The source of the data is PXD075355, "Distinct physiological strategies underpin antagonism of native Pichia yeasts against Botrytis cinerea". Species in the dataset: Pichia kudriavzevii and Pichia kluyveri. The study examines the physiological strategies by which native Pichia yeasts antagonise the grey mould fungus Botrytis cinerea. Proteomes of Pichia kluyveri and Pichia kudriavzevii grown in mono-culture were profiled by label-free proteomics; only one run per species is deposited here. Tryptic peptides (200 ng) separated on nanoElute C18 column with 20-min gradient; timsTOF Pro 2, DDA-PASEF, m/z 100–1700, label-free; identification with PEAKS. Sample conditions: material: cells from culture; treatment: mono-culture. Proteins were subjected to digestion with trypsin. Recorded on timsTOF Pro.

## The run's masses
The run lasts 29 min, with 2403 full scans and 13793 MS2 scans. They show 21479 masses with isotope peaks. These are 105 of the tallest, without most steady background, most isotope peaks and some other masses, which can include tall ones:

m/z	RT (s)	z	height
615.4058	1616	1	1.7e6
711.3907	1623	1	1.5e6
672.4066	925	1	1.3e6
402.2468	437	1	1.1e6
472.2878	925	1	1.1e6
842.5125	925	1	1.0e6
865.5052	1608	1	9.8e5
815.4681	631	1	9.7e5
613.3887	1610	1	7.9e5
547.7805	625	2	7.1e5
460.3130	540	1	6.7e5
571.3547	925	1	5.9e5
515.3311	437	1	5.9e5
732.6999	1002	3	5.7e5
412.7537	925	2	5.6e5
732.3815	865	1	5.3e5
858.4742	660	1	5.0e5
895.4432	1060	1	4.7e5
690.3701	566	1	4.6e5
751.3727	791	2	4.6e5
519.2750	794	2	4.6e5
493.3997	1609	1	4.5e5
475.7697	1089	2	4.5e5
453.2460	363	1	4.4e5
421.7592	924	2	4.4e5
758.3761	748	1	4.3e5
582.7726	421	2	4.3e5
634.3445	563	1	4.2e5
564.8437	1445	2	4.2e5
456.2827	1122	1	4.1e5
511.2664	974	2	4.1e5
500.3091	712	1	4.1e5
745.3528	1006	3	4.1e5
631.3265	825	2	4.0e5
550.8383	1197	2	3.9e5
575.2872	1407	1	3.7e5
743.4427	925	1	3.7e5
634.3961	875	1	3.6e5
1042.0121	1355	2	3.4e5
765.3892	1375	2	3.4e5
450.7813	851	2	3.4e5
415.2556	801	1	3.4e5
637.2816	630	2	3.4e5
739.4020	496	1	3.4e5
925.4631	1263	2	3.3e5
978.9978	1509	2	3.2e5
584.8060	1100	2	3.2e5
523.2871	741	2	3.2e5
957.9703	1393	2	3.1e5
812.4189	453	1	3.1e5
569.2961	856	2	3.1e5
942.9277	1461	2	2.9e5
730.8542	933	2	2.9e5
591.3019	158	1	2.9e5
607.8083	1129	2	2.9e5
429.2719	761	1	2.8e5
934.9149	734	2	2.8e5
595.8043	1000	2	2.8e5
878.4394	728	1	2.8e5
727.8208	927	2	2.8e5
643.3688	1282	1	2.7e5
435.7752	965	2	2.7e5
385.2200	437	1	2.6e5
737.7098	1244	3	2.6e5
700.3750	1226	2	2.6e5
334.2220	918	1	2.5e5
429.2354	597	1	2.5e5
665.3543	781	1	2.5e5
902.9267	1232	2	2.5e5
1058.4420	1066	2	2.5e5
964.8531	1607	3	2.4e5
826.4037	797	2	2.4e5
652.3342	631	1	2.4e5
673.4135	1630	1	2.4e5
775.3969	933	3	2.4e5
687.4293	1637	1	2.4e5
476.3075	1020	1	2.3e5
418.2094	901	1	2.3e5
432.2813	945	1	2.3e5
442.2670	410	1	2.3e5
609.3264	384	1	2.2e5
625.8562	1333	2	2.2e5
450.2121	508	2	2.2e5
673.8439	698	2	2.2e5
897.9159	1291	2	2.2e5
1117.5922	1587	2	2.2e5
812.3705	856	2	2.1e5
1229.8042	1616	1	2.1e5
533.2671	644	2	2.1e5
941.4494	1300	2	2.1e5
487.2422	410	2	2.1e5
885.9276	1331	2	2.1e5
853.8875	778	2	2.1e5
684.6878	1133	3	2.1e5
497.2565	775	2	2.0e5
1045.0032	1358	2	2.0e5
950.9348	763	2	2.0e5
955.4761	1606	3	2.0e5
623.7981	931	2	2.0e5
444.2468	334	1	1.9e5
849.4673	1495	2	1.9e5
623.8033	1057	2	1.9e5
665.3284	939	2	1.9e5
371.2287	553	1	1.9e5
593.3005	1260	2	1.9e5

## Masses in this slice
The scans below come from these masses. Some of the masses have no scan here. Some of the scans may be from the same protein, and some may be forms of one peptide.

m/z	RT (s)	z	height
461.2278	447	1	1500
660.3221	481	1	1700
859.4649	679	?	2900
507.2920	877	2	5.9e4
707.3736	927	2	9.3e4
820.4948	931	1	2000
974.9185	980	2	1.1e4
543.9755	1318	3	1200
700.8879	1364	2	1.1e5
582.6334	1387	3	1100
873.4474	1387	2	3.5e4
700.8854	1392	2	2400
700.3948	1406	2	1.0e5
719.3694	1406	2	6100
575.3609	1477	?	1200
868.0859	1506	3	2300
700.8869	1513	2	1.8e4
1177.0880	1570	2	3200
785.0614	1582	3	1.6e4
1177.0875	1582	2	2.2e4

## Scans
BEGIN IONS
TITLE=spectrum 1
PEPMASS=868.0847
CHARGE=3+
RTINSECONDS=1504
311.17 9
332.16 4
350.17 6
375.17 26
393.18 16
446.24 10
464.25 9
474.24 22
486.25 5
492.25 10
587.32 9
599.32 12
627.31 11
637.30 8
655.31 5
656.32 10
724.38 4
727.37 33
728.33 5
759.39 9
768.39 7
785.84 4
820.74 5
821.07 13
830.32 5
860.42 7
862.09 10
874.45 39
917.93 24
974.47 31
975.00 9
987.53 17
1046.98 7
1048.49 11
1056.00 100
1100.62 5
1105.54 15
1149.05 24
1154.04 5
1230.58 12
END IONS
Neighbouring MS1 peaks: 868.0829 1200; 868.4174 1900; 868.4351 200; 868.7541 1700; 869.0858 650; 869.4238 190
Fragment matches:
1056.00 y19^2+
874.45 y8
727.37 y7
974.47 y18^2+
375.17 b4-H2O
917.93 y17^2+
1149.05 y21^2+
474.24 b5-H2O
987.53 y9
393.18 b4
1105.54 y20^2+
1230.58 y22^2+
599.32 y5
627.31 a6
492.25 b5
862.09 p-H2O^3+
759.39 y14^2+
464.25 a5
637.30 b6-H2O
768.39 b7
860.42 y16^2+
1046.98 y19-H2O^2+
350.17 int(YSV)
655.31 b6
1100.62 y10
332.16 int(YSV-H2O)
Sequence: AAYSVYLDDSSNSEILFGAIDHSK - almost certain

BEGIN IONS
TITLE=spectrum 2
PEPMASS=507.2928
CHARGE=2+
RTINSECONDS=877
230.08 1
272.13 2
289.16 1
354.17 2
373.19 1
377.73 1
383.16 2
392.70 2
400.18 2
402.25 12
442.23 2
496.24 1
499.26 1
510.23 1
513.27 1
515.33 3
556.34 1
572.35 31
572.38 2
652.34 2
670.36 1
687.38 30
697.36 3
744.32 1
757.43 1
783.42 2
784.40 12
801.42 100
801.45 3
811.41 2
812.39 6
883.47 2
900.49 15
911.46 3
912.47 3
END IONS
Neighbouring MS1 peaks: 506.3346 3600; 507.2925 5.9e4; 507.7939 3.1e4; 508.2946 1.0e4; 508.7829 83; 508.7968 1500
Fragment matches:
801.42 y7
572.35 y5
687.38 y6
900.49 y8
402.25 y3
784.40 y7-NH3
515.33 y4
392.70 y7-NH3^2+
783.42 y7-H2O
883.47 y8-NH3
272.13 y2-NH3
442.23 b4
400.18 int(NDGI)
289.16 y2
499.26 b5
230.08 int(ND)
670.36 y6-NH3
Sequence: LVNDGIINR - almost certain

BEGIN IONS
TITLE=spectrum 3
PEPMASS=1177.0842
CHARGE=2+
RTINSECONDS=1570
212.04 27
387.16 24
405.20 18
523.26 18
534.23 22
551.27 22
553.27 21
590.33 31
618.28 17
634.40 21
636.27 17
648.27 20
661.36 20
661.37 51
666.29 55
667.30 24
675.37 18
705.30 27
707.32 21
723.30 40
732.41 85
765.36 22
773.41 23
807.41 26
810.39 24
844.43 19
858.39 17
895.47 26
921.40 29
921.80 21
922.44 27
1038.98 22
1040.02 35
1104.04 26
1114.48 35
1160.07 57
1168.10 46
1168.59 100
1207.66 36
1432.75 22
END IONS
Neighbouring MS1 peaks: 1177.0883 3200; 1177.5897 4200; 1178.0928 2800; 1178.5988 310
Fragment matches:
1168.59 p-NH3^2+
732.41 y7
666.29 b5
661.37 y6
1168.10 p-H2O^2+
723.30 b6
1207.66 y12
590.33 y5
921.40 b8
705.30 b6-H2O
895.47 y8
807.41 y16-NH3^2+
1104.04 y21-H2O^2+
534.23 b4-NH3
1432.75 y14
551.27 b4
648.27 b5-H2O
844.43 y17^2+
Sequence: QFQFDGPTPQAGAIYAAGWSIK - highly likely

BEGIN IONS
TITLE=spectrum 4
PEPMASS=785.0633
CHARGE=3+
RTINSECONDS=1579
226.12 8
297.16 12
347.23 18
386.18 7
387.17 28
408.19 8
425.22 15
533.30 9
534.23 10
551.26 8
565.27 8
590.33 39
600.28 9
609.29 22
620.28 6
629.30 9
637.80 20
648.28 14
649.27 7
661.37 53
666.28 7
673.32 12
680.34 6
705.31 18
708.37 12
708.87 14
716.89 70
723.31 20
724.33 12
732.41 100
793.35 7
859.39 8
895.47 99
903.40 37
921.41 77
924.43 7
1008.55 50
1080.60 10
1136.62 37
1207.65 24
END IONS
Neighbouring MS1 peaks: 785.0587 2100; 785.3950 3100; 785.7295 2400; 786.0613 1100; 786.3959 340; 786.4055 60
Same neutral mass as scan 3, at another charge and at about the same time. Shared peaks include scan 3's b4, b6, b8, y5, y6, y7, y8 and y12.
Fragment matches:
732.41 y7
895.47 y8
921.41 b8
716.89 y14^2+
661.37 y6
1008.55 y9
590.33 y5
1136.62 y11
903.40 b8-H2O
387.17 b3-NH3
1207.65 y12
723.31 b6
347.23 y3
705.31 b6-H2O
425.22 int(PQAGA)
648.28 b5-H2O
708.87 y14-NH3^2+ 13C
297.16 int(PQA)
708.37 y14-NH3^2+
534.23 b4-NH3
533.30 y4
551.26 b4
226.12 int(PQ)
649.27 b5-NH3
386.18 b3-H2O
Sequence: QFQFDGPTPQAGAIYAAGWSIK - almost certain

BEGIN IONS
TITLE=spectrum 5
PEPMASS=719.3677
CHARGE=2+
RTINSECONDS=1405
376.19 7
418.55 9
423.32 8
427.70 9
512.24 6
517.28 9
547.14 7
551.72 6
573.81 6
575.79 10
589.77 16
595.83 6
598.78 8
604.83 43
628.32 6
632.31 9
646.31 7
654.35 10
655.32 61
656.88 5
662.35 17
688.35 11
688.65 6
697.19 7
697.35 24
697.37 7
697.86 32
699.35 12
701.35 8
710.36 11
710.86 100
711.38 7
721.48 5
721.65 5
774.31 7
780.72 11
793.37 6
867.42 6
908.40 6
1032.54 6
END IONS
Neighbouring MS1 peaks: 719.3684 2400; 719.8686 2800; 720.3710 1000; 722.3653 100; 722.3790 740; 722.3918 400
Fragment matches: no ion series assigned
Sequence: no peptide assigned

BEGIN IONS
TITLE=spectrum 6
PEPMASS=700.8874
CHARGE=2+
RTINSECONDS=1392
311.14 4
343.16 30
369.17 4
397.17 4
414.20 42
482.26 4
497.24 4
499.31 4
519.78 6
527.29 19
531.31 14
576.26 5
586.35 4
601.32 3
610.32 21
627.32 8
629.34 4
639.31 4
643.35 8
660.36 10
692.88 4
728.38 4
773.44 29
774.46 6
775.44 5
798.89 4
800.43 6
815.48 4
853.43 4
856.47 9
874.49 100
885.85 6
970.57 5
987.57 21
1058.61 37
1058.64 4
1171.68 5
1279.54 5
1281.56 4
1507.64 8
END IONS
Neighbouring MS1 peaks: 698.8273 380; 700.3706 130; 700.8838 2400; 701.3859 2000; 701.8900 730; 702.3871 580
Fragment matches:
874.49 y8
414.20 b4
1058.61 y10
343.16 b3
773.44 y7
987.57 y9
610.32 b6-H2O
527.29 b5
531.31 y5
660.36 y6
856.47 y8-H2O
1171.68 y11
586.35 y11^2+
853.43 b8-NH3
397.17 b4-NH3
Sequence: NDLAITLEN[Deamidated]GVLK - highly likely

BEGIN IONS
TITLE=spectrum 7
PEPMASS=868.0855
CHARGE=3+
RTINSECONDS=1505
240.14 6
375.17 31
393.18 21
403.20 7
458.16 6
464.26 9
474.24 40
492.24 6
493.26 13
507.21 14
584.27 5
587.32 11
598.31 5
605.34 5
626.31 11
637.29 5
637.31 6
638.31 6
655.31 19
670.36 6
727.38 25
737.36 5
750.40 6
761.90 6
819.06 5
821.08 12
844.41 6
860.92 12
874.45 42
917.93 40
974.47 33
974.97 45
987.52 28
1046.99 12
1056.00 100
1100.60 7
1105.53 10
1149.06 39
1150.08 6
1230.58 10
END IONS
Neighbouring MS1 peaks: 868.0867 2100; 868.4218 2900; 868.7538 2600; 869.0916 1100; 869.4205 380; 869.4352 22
Same precursor as scan 1 and at about the same time. Recurring here: that scan's y9, y10, y17^2+, y18^2+, y19^2+, y20^2+, y21^2+ and y22^2+.
Fragment matches:
1056.00 y19^2+
974.97 y18^2+ 13C
874.45 y8
917.93 y17^2+
474.24 b5-H2O
1149.06 y21^2+
974.47 y18^2+
375.17 b4-H2O
987.52 y9
727.38 y7
393.18 b4
655.31 b6
1046.99 y19-H2O^2+
1105.53 y20^2+
1230.58 y22^2+
1100.60 y10
492.24 b5
844.41 y23^3+
750.40 b7-H2O
670.36 y6
637.29 b6-H2O
Sequence: AAYSVYLDDSSNSEILFGAIDHSK - highly likely

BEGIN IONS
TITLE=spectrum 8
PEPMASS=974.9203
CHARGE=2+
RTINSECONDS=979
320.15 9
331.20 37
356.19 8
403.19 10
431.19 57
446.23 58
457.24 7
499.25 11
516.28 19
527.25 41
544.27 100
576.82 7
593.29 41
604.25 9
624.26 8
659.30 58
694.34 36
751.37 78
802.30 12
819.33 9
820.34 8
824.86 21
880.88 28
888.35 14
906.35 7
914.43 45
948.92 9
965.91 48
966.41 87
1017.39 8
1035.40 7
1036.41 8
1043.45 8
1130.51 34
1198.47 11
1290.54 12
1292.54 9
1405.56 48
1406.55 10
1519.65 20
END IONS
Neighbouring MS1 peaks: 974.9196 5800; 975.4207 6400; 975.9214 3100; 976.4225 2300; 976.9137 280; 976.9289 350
Fragment matches:
544.27 b5
966.41 p-NH3^2+
751.37 y7
446.23 y4
659.30 b6
431.19 b4
1405.56 y12
965.91 p-H2O^2+
914.43 y8
593.29 y5
527.25 b5-NH3
331.20 y3
694.34 y6
1130.51 y10
880.88 y15^2+
516.28 a5
888.35 b8-H2O
802.30 b7-NH3
1290.54 y11
1198.47 b10
403.19 a4
819.33 b7
1036.41 b9 13C
356.19 int(NQI)
1017.39 b9-H2O
457.24 int(TNQI)
1035.40 b9
Sequence: STNQIDC[Carbamidomethyl]SEYGTFDPSK - almost certain

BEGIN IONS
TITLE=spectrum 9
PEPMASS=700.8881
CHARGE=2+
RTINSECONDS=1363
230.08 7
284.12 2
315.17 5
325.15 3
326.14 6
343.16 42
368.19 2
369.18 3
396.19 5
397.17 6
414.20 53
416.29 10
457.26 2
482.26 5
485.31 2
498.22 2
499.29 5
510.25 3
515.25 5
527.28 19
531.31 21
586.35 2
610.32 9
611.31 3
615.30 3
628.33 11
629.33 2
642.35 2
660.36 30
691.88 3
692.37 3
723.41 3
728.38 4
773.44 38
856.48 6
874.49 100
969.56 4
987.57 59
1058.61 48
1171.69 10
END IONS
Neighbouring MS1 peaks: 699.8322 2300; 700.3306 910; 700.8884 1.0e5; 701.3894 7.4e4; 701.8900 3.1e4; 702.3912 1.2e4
The same precursor as scan 6 and at about the same time. Shared peaks include that scan's y5, y6, y7, y8, y9, y10, y11 and y11^2+.
Fragment matches:
874.49 y8
987.57 y9
414.20 b4
1058.61 y10
343.16 b3
773.44 y7
660.36 y6
531.31 y5
527.28 b5
628.33 b6
416.29 y4
1171.69 y11
610.32 b6-H2O
230.08 b2
397.17 b4-NH3
326.14 b3-NH3
856.48 y8-H2O
315.17 a3
499.29 a5
396.19 b4-H2O
969.56 y9-H2O
723.41 b7-H2O
692.37 p-NH3^2+
510.25 b5-NH3
325.15 b3-H2O
691.88 p-H2O^2+
586.35 y11^2+
642.35 y6-H2O
457.26 int(ITLE)
Sequence: NDLAITLEN[Deamidated]GVLK - almost certain

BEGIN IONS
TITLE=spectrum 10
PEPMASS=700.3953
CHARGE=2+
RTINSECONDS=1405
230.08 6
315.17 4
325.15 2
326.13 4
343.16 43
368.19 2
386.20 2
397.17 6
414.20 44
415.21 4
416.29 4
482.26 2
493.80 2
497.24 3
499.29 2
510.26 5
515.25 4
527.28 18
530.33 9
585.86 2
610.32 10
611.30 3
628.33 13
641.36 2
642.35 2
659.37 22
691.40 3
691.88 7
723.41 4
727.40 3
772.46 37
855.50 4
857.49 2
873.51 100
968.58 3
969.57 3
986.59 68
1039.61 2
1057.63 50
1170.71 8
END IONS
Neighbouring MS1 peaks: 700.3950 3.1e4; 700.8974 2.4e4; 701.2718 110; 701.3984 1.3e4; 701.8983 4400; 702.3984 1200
Compared with scan 6, the neutral mass is about 0.98 Da lighter. Shared peaks include that scan's b3, b4 and b5. Shifted by that mass: scan 6's y5 to 530.33, y6 to 659.37, y7 to 772.46, y8 to 873.51, y9 to 986.59.
Fragment matches:
873.51 y8
986.59 y9
1057.63 y10
414.20 b4
343.16 b3
772.46 y7
659.37 y6
527.28 b5
628.33 b6
610.32 b6-H2O
530.33 y5
1170.71 y11
691.88 p-NH3^2+
230.08 b2
397.17 b4-NH3
510.26 b5-NH3
723.41 b7-H2O
315.17 a3
416.29 y4
855.50 y8-H2O
326.13 b3-NH3
968.58 y9-H2O
611.30 b6-NH3
969.57 y9-NH3
691.40 p-H2O^2+
325.15 b3-H2O
386.20 a4
499.29 a5
642.35 y6-NH3
493.80 y9^2+
641.36 y6-H2O
1039.61 y10-H2O
585.86 y11^2+
Sequence: NDLAITLENGVLK - almost certain

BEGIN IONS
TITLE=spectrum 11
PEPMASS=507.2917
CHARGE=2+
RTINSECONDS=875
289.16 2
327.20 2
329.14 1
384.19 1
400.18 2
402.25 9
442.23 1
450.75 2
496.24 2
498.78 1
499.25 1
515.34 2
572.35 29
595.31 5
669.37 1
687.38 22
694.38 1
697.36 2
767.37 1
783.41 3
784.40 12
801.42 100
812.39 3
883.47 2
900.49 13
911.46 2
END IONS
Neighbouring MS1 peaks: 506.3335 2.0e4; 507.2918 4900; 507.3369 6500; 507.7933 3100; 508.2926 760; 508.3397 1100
Same precursor as scan 2 and at about the same time. Recurring here: that scan's b5, y2, y3, y4, y5, y6, y7 and y8.
Fragment matches:
801.42 y7
572.35 y5
687.38 y6
900.49 y8
784.40 y7-NH3
402.25 y3
595.31 b6-NH3
783.41 y7-H2O
883.47 y8-NH3
400.18 int(NDGI)
289.16 y2
515.34 y4
327.20 b3
450.75 y8^2+
498.78 p-NH3^2+
499.25 b5
442.23 b4
669.37 y6-H2O
329.14 int(VND)
Sequence: LVNDGIINR - almost certain

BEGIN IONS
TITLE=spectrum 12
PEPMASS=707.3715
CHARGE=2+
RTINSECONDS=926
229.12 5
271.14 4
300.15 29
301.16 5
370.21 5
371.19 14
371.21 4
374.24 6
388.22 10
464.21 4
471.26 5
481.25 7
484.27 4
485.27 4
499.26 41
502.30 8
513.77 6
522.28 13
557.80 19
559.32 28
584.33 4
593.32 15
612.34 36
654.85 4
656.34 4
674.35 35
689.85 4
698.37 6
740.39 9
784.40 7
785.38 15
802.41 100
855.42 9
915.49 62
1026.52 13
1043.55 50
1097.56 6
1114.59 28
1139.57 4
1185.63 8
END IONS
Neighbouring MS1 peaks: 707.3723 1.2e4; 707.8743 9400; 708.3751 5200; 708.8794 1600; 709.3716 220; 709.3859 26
Fragment matches:
802.41 y7
915.49 y8
1043.55 y9
499.26 b5
612.34 b6
674.35 y6
300.15 b3
559.32 y5
1114.59 y10
557.80 y10^2+
785.38 y7-NH3
593.32 y11^2+
371.19 b4
1026.52 y9-NH3
522.28 y9^2+
740.39 b7
855.42 b8
502.30 y4
1185.63 y11
784.40 y7-H2O
481.25 b5-H2O
513.77 y9-NH3^2+
1097.56 y10-NH3
698.37 p-H2O^2+
374.24 y3
370.21 int(QIQ)
471.26 a5
229.12 b2
656.34 y6-H2O
1139.57 b11
271.14 int(AAQ)
485.27 y4-NH3
Sequence: DLAAQIQDGQVQK - almost certain

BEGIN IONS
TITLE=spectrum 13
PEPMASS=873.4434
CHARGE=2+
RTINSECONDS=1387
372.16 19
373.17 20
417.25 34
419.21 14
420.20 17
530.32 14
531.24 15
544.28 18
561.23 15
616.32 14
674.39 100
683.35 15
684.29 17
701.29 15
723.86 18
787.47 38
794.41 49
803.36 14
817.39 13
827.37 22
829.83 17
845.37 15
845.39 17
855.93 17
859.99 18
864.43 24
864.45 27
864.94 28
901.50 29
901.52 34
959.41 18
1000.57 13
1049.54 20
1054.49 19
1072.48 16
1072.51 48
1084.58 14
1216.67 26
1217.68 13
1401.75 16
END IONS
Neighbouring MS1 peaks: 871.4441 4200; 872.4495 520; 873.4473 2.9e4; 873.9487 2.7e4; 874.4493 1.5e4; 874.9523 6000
Fragment matches:
674.39 y6
794.41 y14^2+
1072.51 b10
787.47 y7
417.25 y3
901.50 y8
864.94 p-NH3^2+
1216.67 y11
864.43 p-H2O^2+
827.37 b8-H2O
372.16 int(WGQ)
1054.49 b10-H2O
959.41 b9
1401.75 y13
845.37 b8
530.32 y4
1084.58 y10-NH3
1000.57 y9
Sequence: GTWGQDTVNIGSIEIR - almost certain

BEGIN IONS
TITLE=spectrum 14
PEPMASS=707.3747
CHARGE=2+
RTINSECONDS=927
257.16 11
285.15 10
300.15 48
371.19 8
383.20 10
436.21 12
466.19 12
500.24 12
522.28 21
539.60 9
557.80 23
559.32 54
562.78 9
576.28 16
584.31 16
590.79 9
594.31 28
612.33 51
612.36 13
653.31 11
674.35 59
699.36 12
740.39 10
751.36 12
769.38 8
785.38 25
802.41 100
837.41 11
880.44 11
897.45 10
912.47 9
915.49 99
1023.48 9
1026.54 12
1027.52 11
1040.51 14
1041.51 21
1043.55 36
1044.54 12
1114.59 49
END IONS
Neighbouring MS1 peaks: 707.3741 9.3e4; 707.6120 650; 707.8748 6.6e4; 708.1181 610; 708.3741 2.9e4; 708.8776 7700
Same precursor as scan 12 and at about the same time. Recurring here: scan 12's y5, y6, y7, y8, y9, y9^2+, y10 and y10^2+.
Fragment matches:
802.41 y7
915.49 y8
674.35 y6
559.32 y5
612.33 b6
1114.59 y10
300.15 b3
1043.55 y9
785.38 y7-NH3
557.80 y10^2+
522.28 y9^2+
584.31 y11-H2O^2+
1040.51 b10
257.16 y2-H2O
837.41 b8-H2O
740.39 b7
1023.48 b10-NH3
371.19 b4
Sequence: DLAAQIQDGQVQK - almost certain

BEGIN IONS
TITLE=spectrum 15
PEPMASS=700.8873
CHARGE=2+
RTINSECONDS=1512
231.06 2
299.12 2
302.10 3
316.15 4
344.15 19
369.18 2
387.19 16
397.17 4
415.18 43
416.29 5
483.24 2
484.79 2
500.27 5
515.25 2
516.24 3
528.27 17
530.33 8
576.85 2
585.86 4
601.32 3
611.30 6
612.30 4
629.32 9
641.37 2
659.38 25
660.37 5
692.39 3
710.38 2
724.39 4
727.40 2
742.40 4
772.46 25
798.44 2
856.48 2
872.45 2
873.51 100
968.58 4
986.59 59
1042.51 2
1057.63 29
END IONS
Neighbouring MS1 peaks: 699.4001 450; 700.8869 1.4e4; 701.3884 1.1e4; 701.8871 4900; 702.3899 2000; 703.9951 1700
Compared with scan 10, the neutral mass is about 0.98 Da heavier. Shared peaks include that scan's y4, y5, y6, y7, y8, y9, y10 and y11^2+. Moved by the same mass: scan 10's b2 to 231.06, b3 to 344.15, b4 to 415.18, b5 to 528.27, b6 to 629.32.
Fragment matches:
873.51 y8
986.59 y9
415.18 b4
1057.63 y10
772.46 y7
659.38 y6
344.15 b3
528.27 b5
387.19 a4
629.32 b6
530.33 y5
611.30 b6-H2O
500.27 a5
416.29 y4
316.15 a3
742.40 b7
724.39 b7-H2O
968.58 y9-H2O
585.86 y11^2+
397.17 b4-H2O
601.32 a6
576.85 y11-H2O^2+
856.48 y8-NH3
641.37 y6-H2O
484.79 y9-H2O^2+
1042.51 b10
231.06 b2
Sequence: N[Deamidated]DLAITLENGVLK - almost certain

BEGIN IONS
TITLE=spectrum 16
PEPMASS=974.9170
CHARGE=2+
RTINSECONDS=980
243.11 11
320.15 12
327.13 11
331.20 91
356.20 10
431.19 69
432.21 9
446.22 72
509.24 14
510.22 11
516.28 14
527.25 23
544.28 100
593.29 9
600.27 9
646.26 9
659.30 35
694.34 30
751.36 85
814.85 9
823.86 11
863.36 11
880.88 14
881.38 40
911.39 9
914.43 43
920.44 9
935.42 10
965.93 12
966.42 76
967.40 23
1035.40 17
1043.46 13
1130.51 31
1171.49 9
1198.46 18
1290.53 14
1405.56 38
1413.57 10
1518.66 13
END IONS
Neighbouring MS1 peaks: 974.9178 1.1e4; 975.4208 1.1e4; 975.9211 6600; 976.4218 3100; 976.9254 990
The same precursor as scan 8 and at about the same time. The peaks in common include scan 8's y5, y6, y7, y8, y10, y11, y12 and y15^2+.
Fragment matches:
544.28 b5
331.20 y3
751.36 y7
966.42 p-NH3^2+
446.22 y4
431.19 b4
914.43 y8
1405.56 y12
659.30 b6
1130.51 y10
694.34 y6
527.25 b5-NH3
1198.46 b10
1035.40 b9
1290.53 y11
516.28 a5
880.88 y15^2+
1043.46 y9
1518.66 y13
965.93 p-H2O^2+
243.11 int(NQ)
823.86 y14^2+
356.20 int(NQI)
814.85 y14-H2O^2+
593.29 y5
Sequence: STNQIDC[Carbamidomethyl]SEYGTFDPSK - almost certain

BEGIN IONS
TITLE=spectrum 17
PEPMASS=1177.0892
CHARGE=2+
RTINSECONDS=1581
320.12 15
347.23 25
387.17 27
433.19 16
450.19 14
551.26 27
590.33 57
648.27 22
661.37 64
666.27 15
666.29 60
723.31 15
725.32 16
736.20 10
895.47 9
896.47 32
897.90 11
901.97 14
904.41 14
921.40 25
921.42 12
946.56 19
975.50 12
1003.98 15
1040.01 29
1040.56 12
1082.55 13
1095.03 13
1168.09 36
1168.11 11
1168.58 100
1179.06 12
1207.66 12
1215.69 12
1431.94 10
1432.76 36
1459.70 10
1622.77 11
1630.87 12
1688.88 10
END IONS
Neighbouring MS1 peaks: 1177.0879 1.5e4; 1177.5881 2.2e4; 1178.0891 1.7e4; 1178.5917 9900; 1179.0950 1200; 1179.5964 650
The same neutral mass as scan 4, in a different charge state and at about the same time. The peaks in common include that scan's b4, b6, b8, y3, y5, y6, y8 and y12.
Fragment matches:
1168.58 p-NH3^2+
661.37 y6
666.29 b5
590.33 y5
1168.09 p-H2O^2+
1432.76 y14
387.17 b3-NH3
551.26 b4
347.23 y3
921.40 b8
648.27 b5-H2O
723.31 b6
320.12 int(FDG)
901.97 y18^2+
975.50 y19^2+
1207.66 y12
1630.87 y16
895.47 y8
Sequence: QFQFDGPTPQAGAIYAAGWSIK - highly likely

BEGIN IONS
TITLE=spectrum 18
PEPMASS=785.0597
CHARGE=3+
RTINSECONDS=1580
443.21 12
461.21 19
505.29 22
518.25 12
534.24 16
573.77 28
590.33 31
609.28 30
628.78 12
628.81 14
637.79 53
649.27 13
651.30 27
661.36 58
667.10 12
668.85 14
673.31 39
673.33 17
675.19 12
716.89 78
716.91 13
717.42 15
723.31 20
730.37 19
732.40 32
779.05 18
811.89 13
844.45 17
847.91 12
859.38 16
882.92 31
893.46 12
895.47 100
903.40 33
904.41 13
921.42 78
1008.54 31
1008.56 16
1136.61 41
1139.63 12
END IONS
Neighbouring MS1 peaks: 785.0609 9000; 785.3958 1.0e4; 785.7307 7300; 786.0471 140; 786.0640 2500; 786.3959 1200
Same neutral mass as scan 3, in a different charge state and at about the same time. Shared peaks include scan 3's b6, b8, y5, y6, y7, y8 and y17^2+.
Fragment matches:
895.47 y8
921.42 b8
716.89 y14^2+
661.36 y6
1136.61 y11
903.40 b8-H2O
732.40 y7
590.33 y5
723.31 b6
779.05 p-H2O^3+
844.45 y17^2+
534.24 b4-NH3
1008.56 y9
649.27 b5-NH3
893.46 y18-NH3^2+
Sequence: QFQFDGPTPQAGAIYAAGWSIK - highly likely

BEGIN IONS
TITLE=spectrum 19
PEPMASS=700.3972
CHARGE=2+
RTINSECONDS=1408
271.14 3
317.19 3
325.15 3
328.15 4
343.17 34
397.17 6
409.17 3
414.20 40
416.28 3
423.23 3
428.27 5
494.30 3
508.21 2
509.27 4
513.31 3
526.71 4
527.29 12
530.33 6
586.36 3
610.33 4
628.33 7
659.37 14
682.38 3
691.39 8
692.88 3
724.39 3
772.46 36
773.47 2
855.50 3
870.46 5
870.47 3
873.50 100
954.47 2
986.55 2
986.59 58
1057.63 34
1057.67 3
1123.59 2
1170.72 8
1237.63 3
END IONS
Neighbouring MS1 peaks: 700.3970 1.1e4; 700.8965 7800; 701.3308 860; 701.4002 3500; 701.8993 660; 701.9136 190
The same precursor as scan 10 and at about the same time. The peaks in common include that scan's y4, y5, y6, y7, y8, y9, y10 and y11.
Fragment matches:
873.50 y8
986.59 y9
414.20 b4
772.46 y7
1057.63 y10
659.37 y6
691.39 p-H2O^2+
1170.72 y11
628.33 b6
397.17 b4-NH3
530.33 y5
870.46 b8
509.27 b5-H2O
416.28 y4
724.39 b7-NH3
325.15 b3-H2O
Sequence: NDLAITLENGVLK - almost certain

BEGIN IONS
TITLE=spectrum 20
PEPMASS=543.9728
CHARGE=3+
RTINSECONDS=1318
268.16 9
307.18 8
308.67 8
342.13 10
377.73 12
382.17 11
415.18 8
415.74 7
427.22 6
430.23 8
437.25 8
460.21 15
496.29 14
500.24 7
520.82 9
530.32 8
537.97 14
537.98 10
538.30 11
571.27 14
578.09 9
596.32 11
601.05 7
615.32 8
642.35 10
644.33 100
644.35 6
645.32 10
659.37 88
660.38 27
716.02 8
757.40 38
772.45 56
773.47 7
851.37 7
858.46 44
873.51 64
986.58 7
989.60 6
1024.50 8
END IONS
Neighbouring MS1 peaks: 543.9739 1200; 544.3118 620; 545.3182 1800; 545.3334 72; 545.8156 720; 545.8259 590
Compared with scan 15, this peptide measures about 229.14 Da heavier. Shared peaks include that scan's y5, y6, y7, y8 and y9. Moved by the same mass: that scan's b2 to 460.21 (b4 here), b4 to 644.33 (b6 here), b5 to 757.40 (b7 here), b6 to 858.46 (b8 here).
Fragment matches:
644.33 b6
659.37 y6
873.51 y8
772.45 y7
858.46 b8
757.40 b7
460.21 b4
537.97 p-H2O^3+
377.73 y7-H2O^2+
538.30 p-NH3^3+
642.35 y6-NH3
415.18 int(N[Deamidated]DLA)
437.25 y8^2+
530.32 y5
986.58 y9
Sequence: TKN[Deamidated]DLAITLENGVLK - highly likely

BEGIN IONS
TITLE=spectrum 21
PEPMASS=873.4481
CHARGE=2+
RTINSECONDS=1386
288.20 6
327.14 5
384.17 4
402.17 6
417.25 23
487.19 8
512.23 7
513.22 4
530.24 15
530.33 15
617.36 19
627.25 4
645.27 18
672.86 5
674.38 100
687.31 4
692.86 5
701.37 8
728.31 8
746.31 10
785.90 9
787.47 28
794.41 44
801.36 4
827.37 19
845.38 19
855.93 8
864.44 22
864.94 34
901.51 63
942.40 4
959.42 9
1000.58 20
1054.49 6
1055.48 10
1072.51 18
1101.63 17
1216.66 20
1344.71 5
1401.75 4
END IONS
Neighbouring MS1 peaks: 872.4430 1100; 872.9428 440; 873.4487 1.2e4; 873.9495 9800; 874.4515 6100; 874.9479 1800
The same precursor as scan 13 and at about the same time. Recurring here: that scan's y4, y6, y7, y8, y9, y11, y13 and y14^2+.
Fragment matches:
674.38 y6
901.51 y8
794.41 y14^2+
864.94 p-NH3^2+
787.47 y7
417.25 y3
864.44 p-H2O^2+
1216.66 y11
1000.58 y9
617.36 y5
845.38 b8
827.37 b8-H2O
1072.51 b10
645.27 b6
1101.63 y10
530.24 b5
530.33 y4
746.31 b7
1055.48 b10-NH3
785.90 y14-NH3^2+
959.42 b9
487.19 int(WGQD)
728.31 b7-H2O
701.37 y13^2+
512.23 b5-H2O
1054.49 b10-H2O
402.17 b4
288.20 y2
692.86 y13-NH3^2+
672.86 y12^2+
1344.71 y12
327.14 b3-H2O
942.40 b9-NH3
1401.75 y13
627.25 b6-H2O
384.17 b4-H2O
Sequence: GTWGQDTVNIGSIEIR - almost certain

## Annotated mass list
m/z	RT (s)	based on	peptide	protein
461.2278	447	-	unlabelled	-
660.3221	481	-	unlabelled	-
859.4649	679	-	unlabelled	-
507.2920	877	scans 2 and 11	LVNDGIINR	candidapepsin (A0A099NZ43)
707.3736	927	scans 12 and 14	DLAAQIQDGQVQK	Cell wall protein PIR5 (A0A099P456)
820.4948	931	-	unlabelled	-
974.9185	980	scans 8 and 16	STNQIDC[Carbamidomethyl]SEYGTFDPSK	candidapepsin (A0A099NZ43)
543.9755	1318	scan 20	TKN[Deamidated]DLAITLENGVLK	Cell wall protein PIR5 (A0A099P456)
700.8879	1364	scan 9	NDLAITLEN[Deamidated]GVLK	Cell wall protein PIR5 (A0A099P456)
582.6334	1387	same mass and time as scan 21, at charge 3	GTWGQDTVNIGSIEIR	candidapepsin (A0A099NZ43)
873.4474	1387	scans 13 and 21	GTWGQDTVNIGSIEIR	candidapepsin (A0A099NZ43)
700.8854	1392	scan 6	NDLAITLEN[Deamidated]GVLK	Cell wall protein PIR5 (A0A099P456)
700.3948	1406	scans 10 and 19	NDLAITLENGVLK	Cell wall protein PIR5 (A0A099P456)
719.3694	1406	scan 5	unlabelled	-
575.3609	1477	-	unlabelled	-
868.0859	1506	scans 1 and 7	AAYSVYLDDSSNSEILFGAIDHSK	candidapepsin (A0A099NZ43)
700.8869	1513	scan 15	N[Deamidated]DLAITLENGVLK	Cell wall protein PIR5 (A0A099P456)
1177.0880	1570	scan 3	QFQFDGPTPQAGAIYAAGWSIK	Cell wall protein PIR5 (A0A099P456)
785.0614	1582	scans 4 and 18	QFQFDGPTPQAGAIYAAGWSIK	Cell wall protein PIR5 (A0A099P456)
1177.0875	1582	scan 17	QFQFDGPTPQAGAIYAAGWSIK	Cell wall protein PIR5 (A0A099P456)

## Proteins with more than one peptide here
- Scans 1, 2, 7, 8, 11, 13, 16 and 21: 4 peptides of candidapepsin (JL09_g3684, A0A099NZ43). These scans cover residues 516-532, 555-570 and 614-646 of its 1292 residues.
- Scans 3, 4, 6, 9, 10, 12, 14, 15, 17, 18, 19 and 20: 4 peptides of Cell wall protein PIR5 (BOH78_2721, A0A099P456). These scans cover residues 63-75, 181-195 and 209-230 of its 275 residues.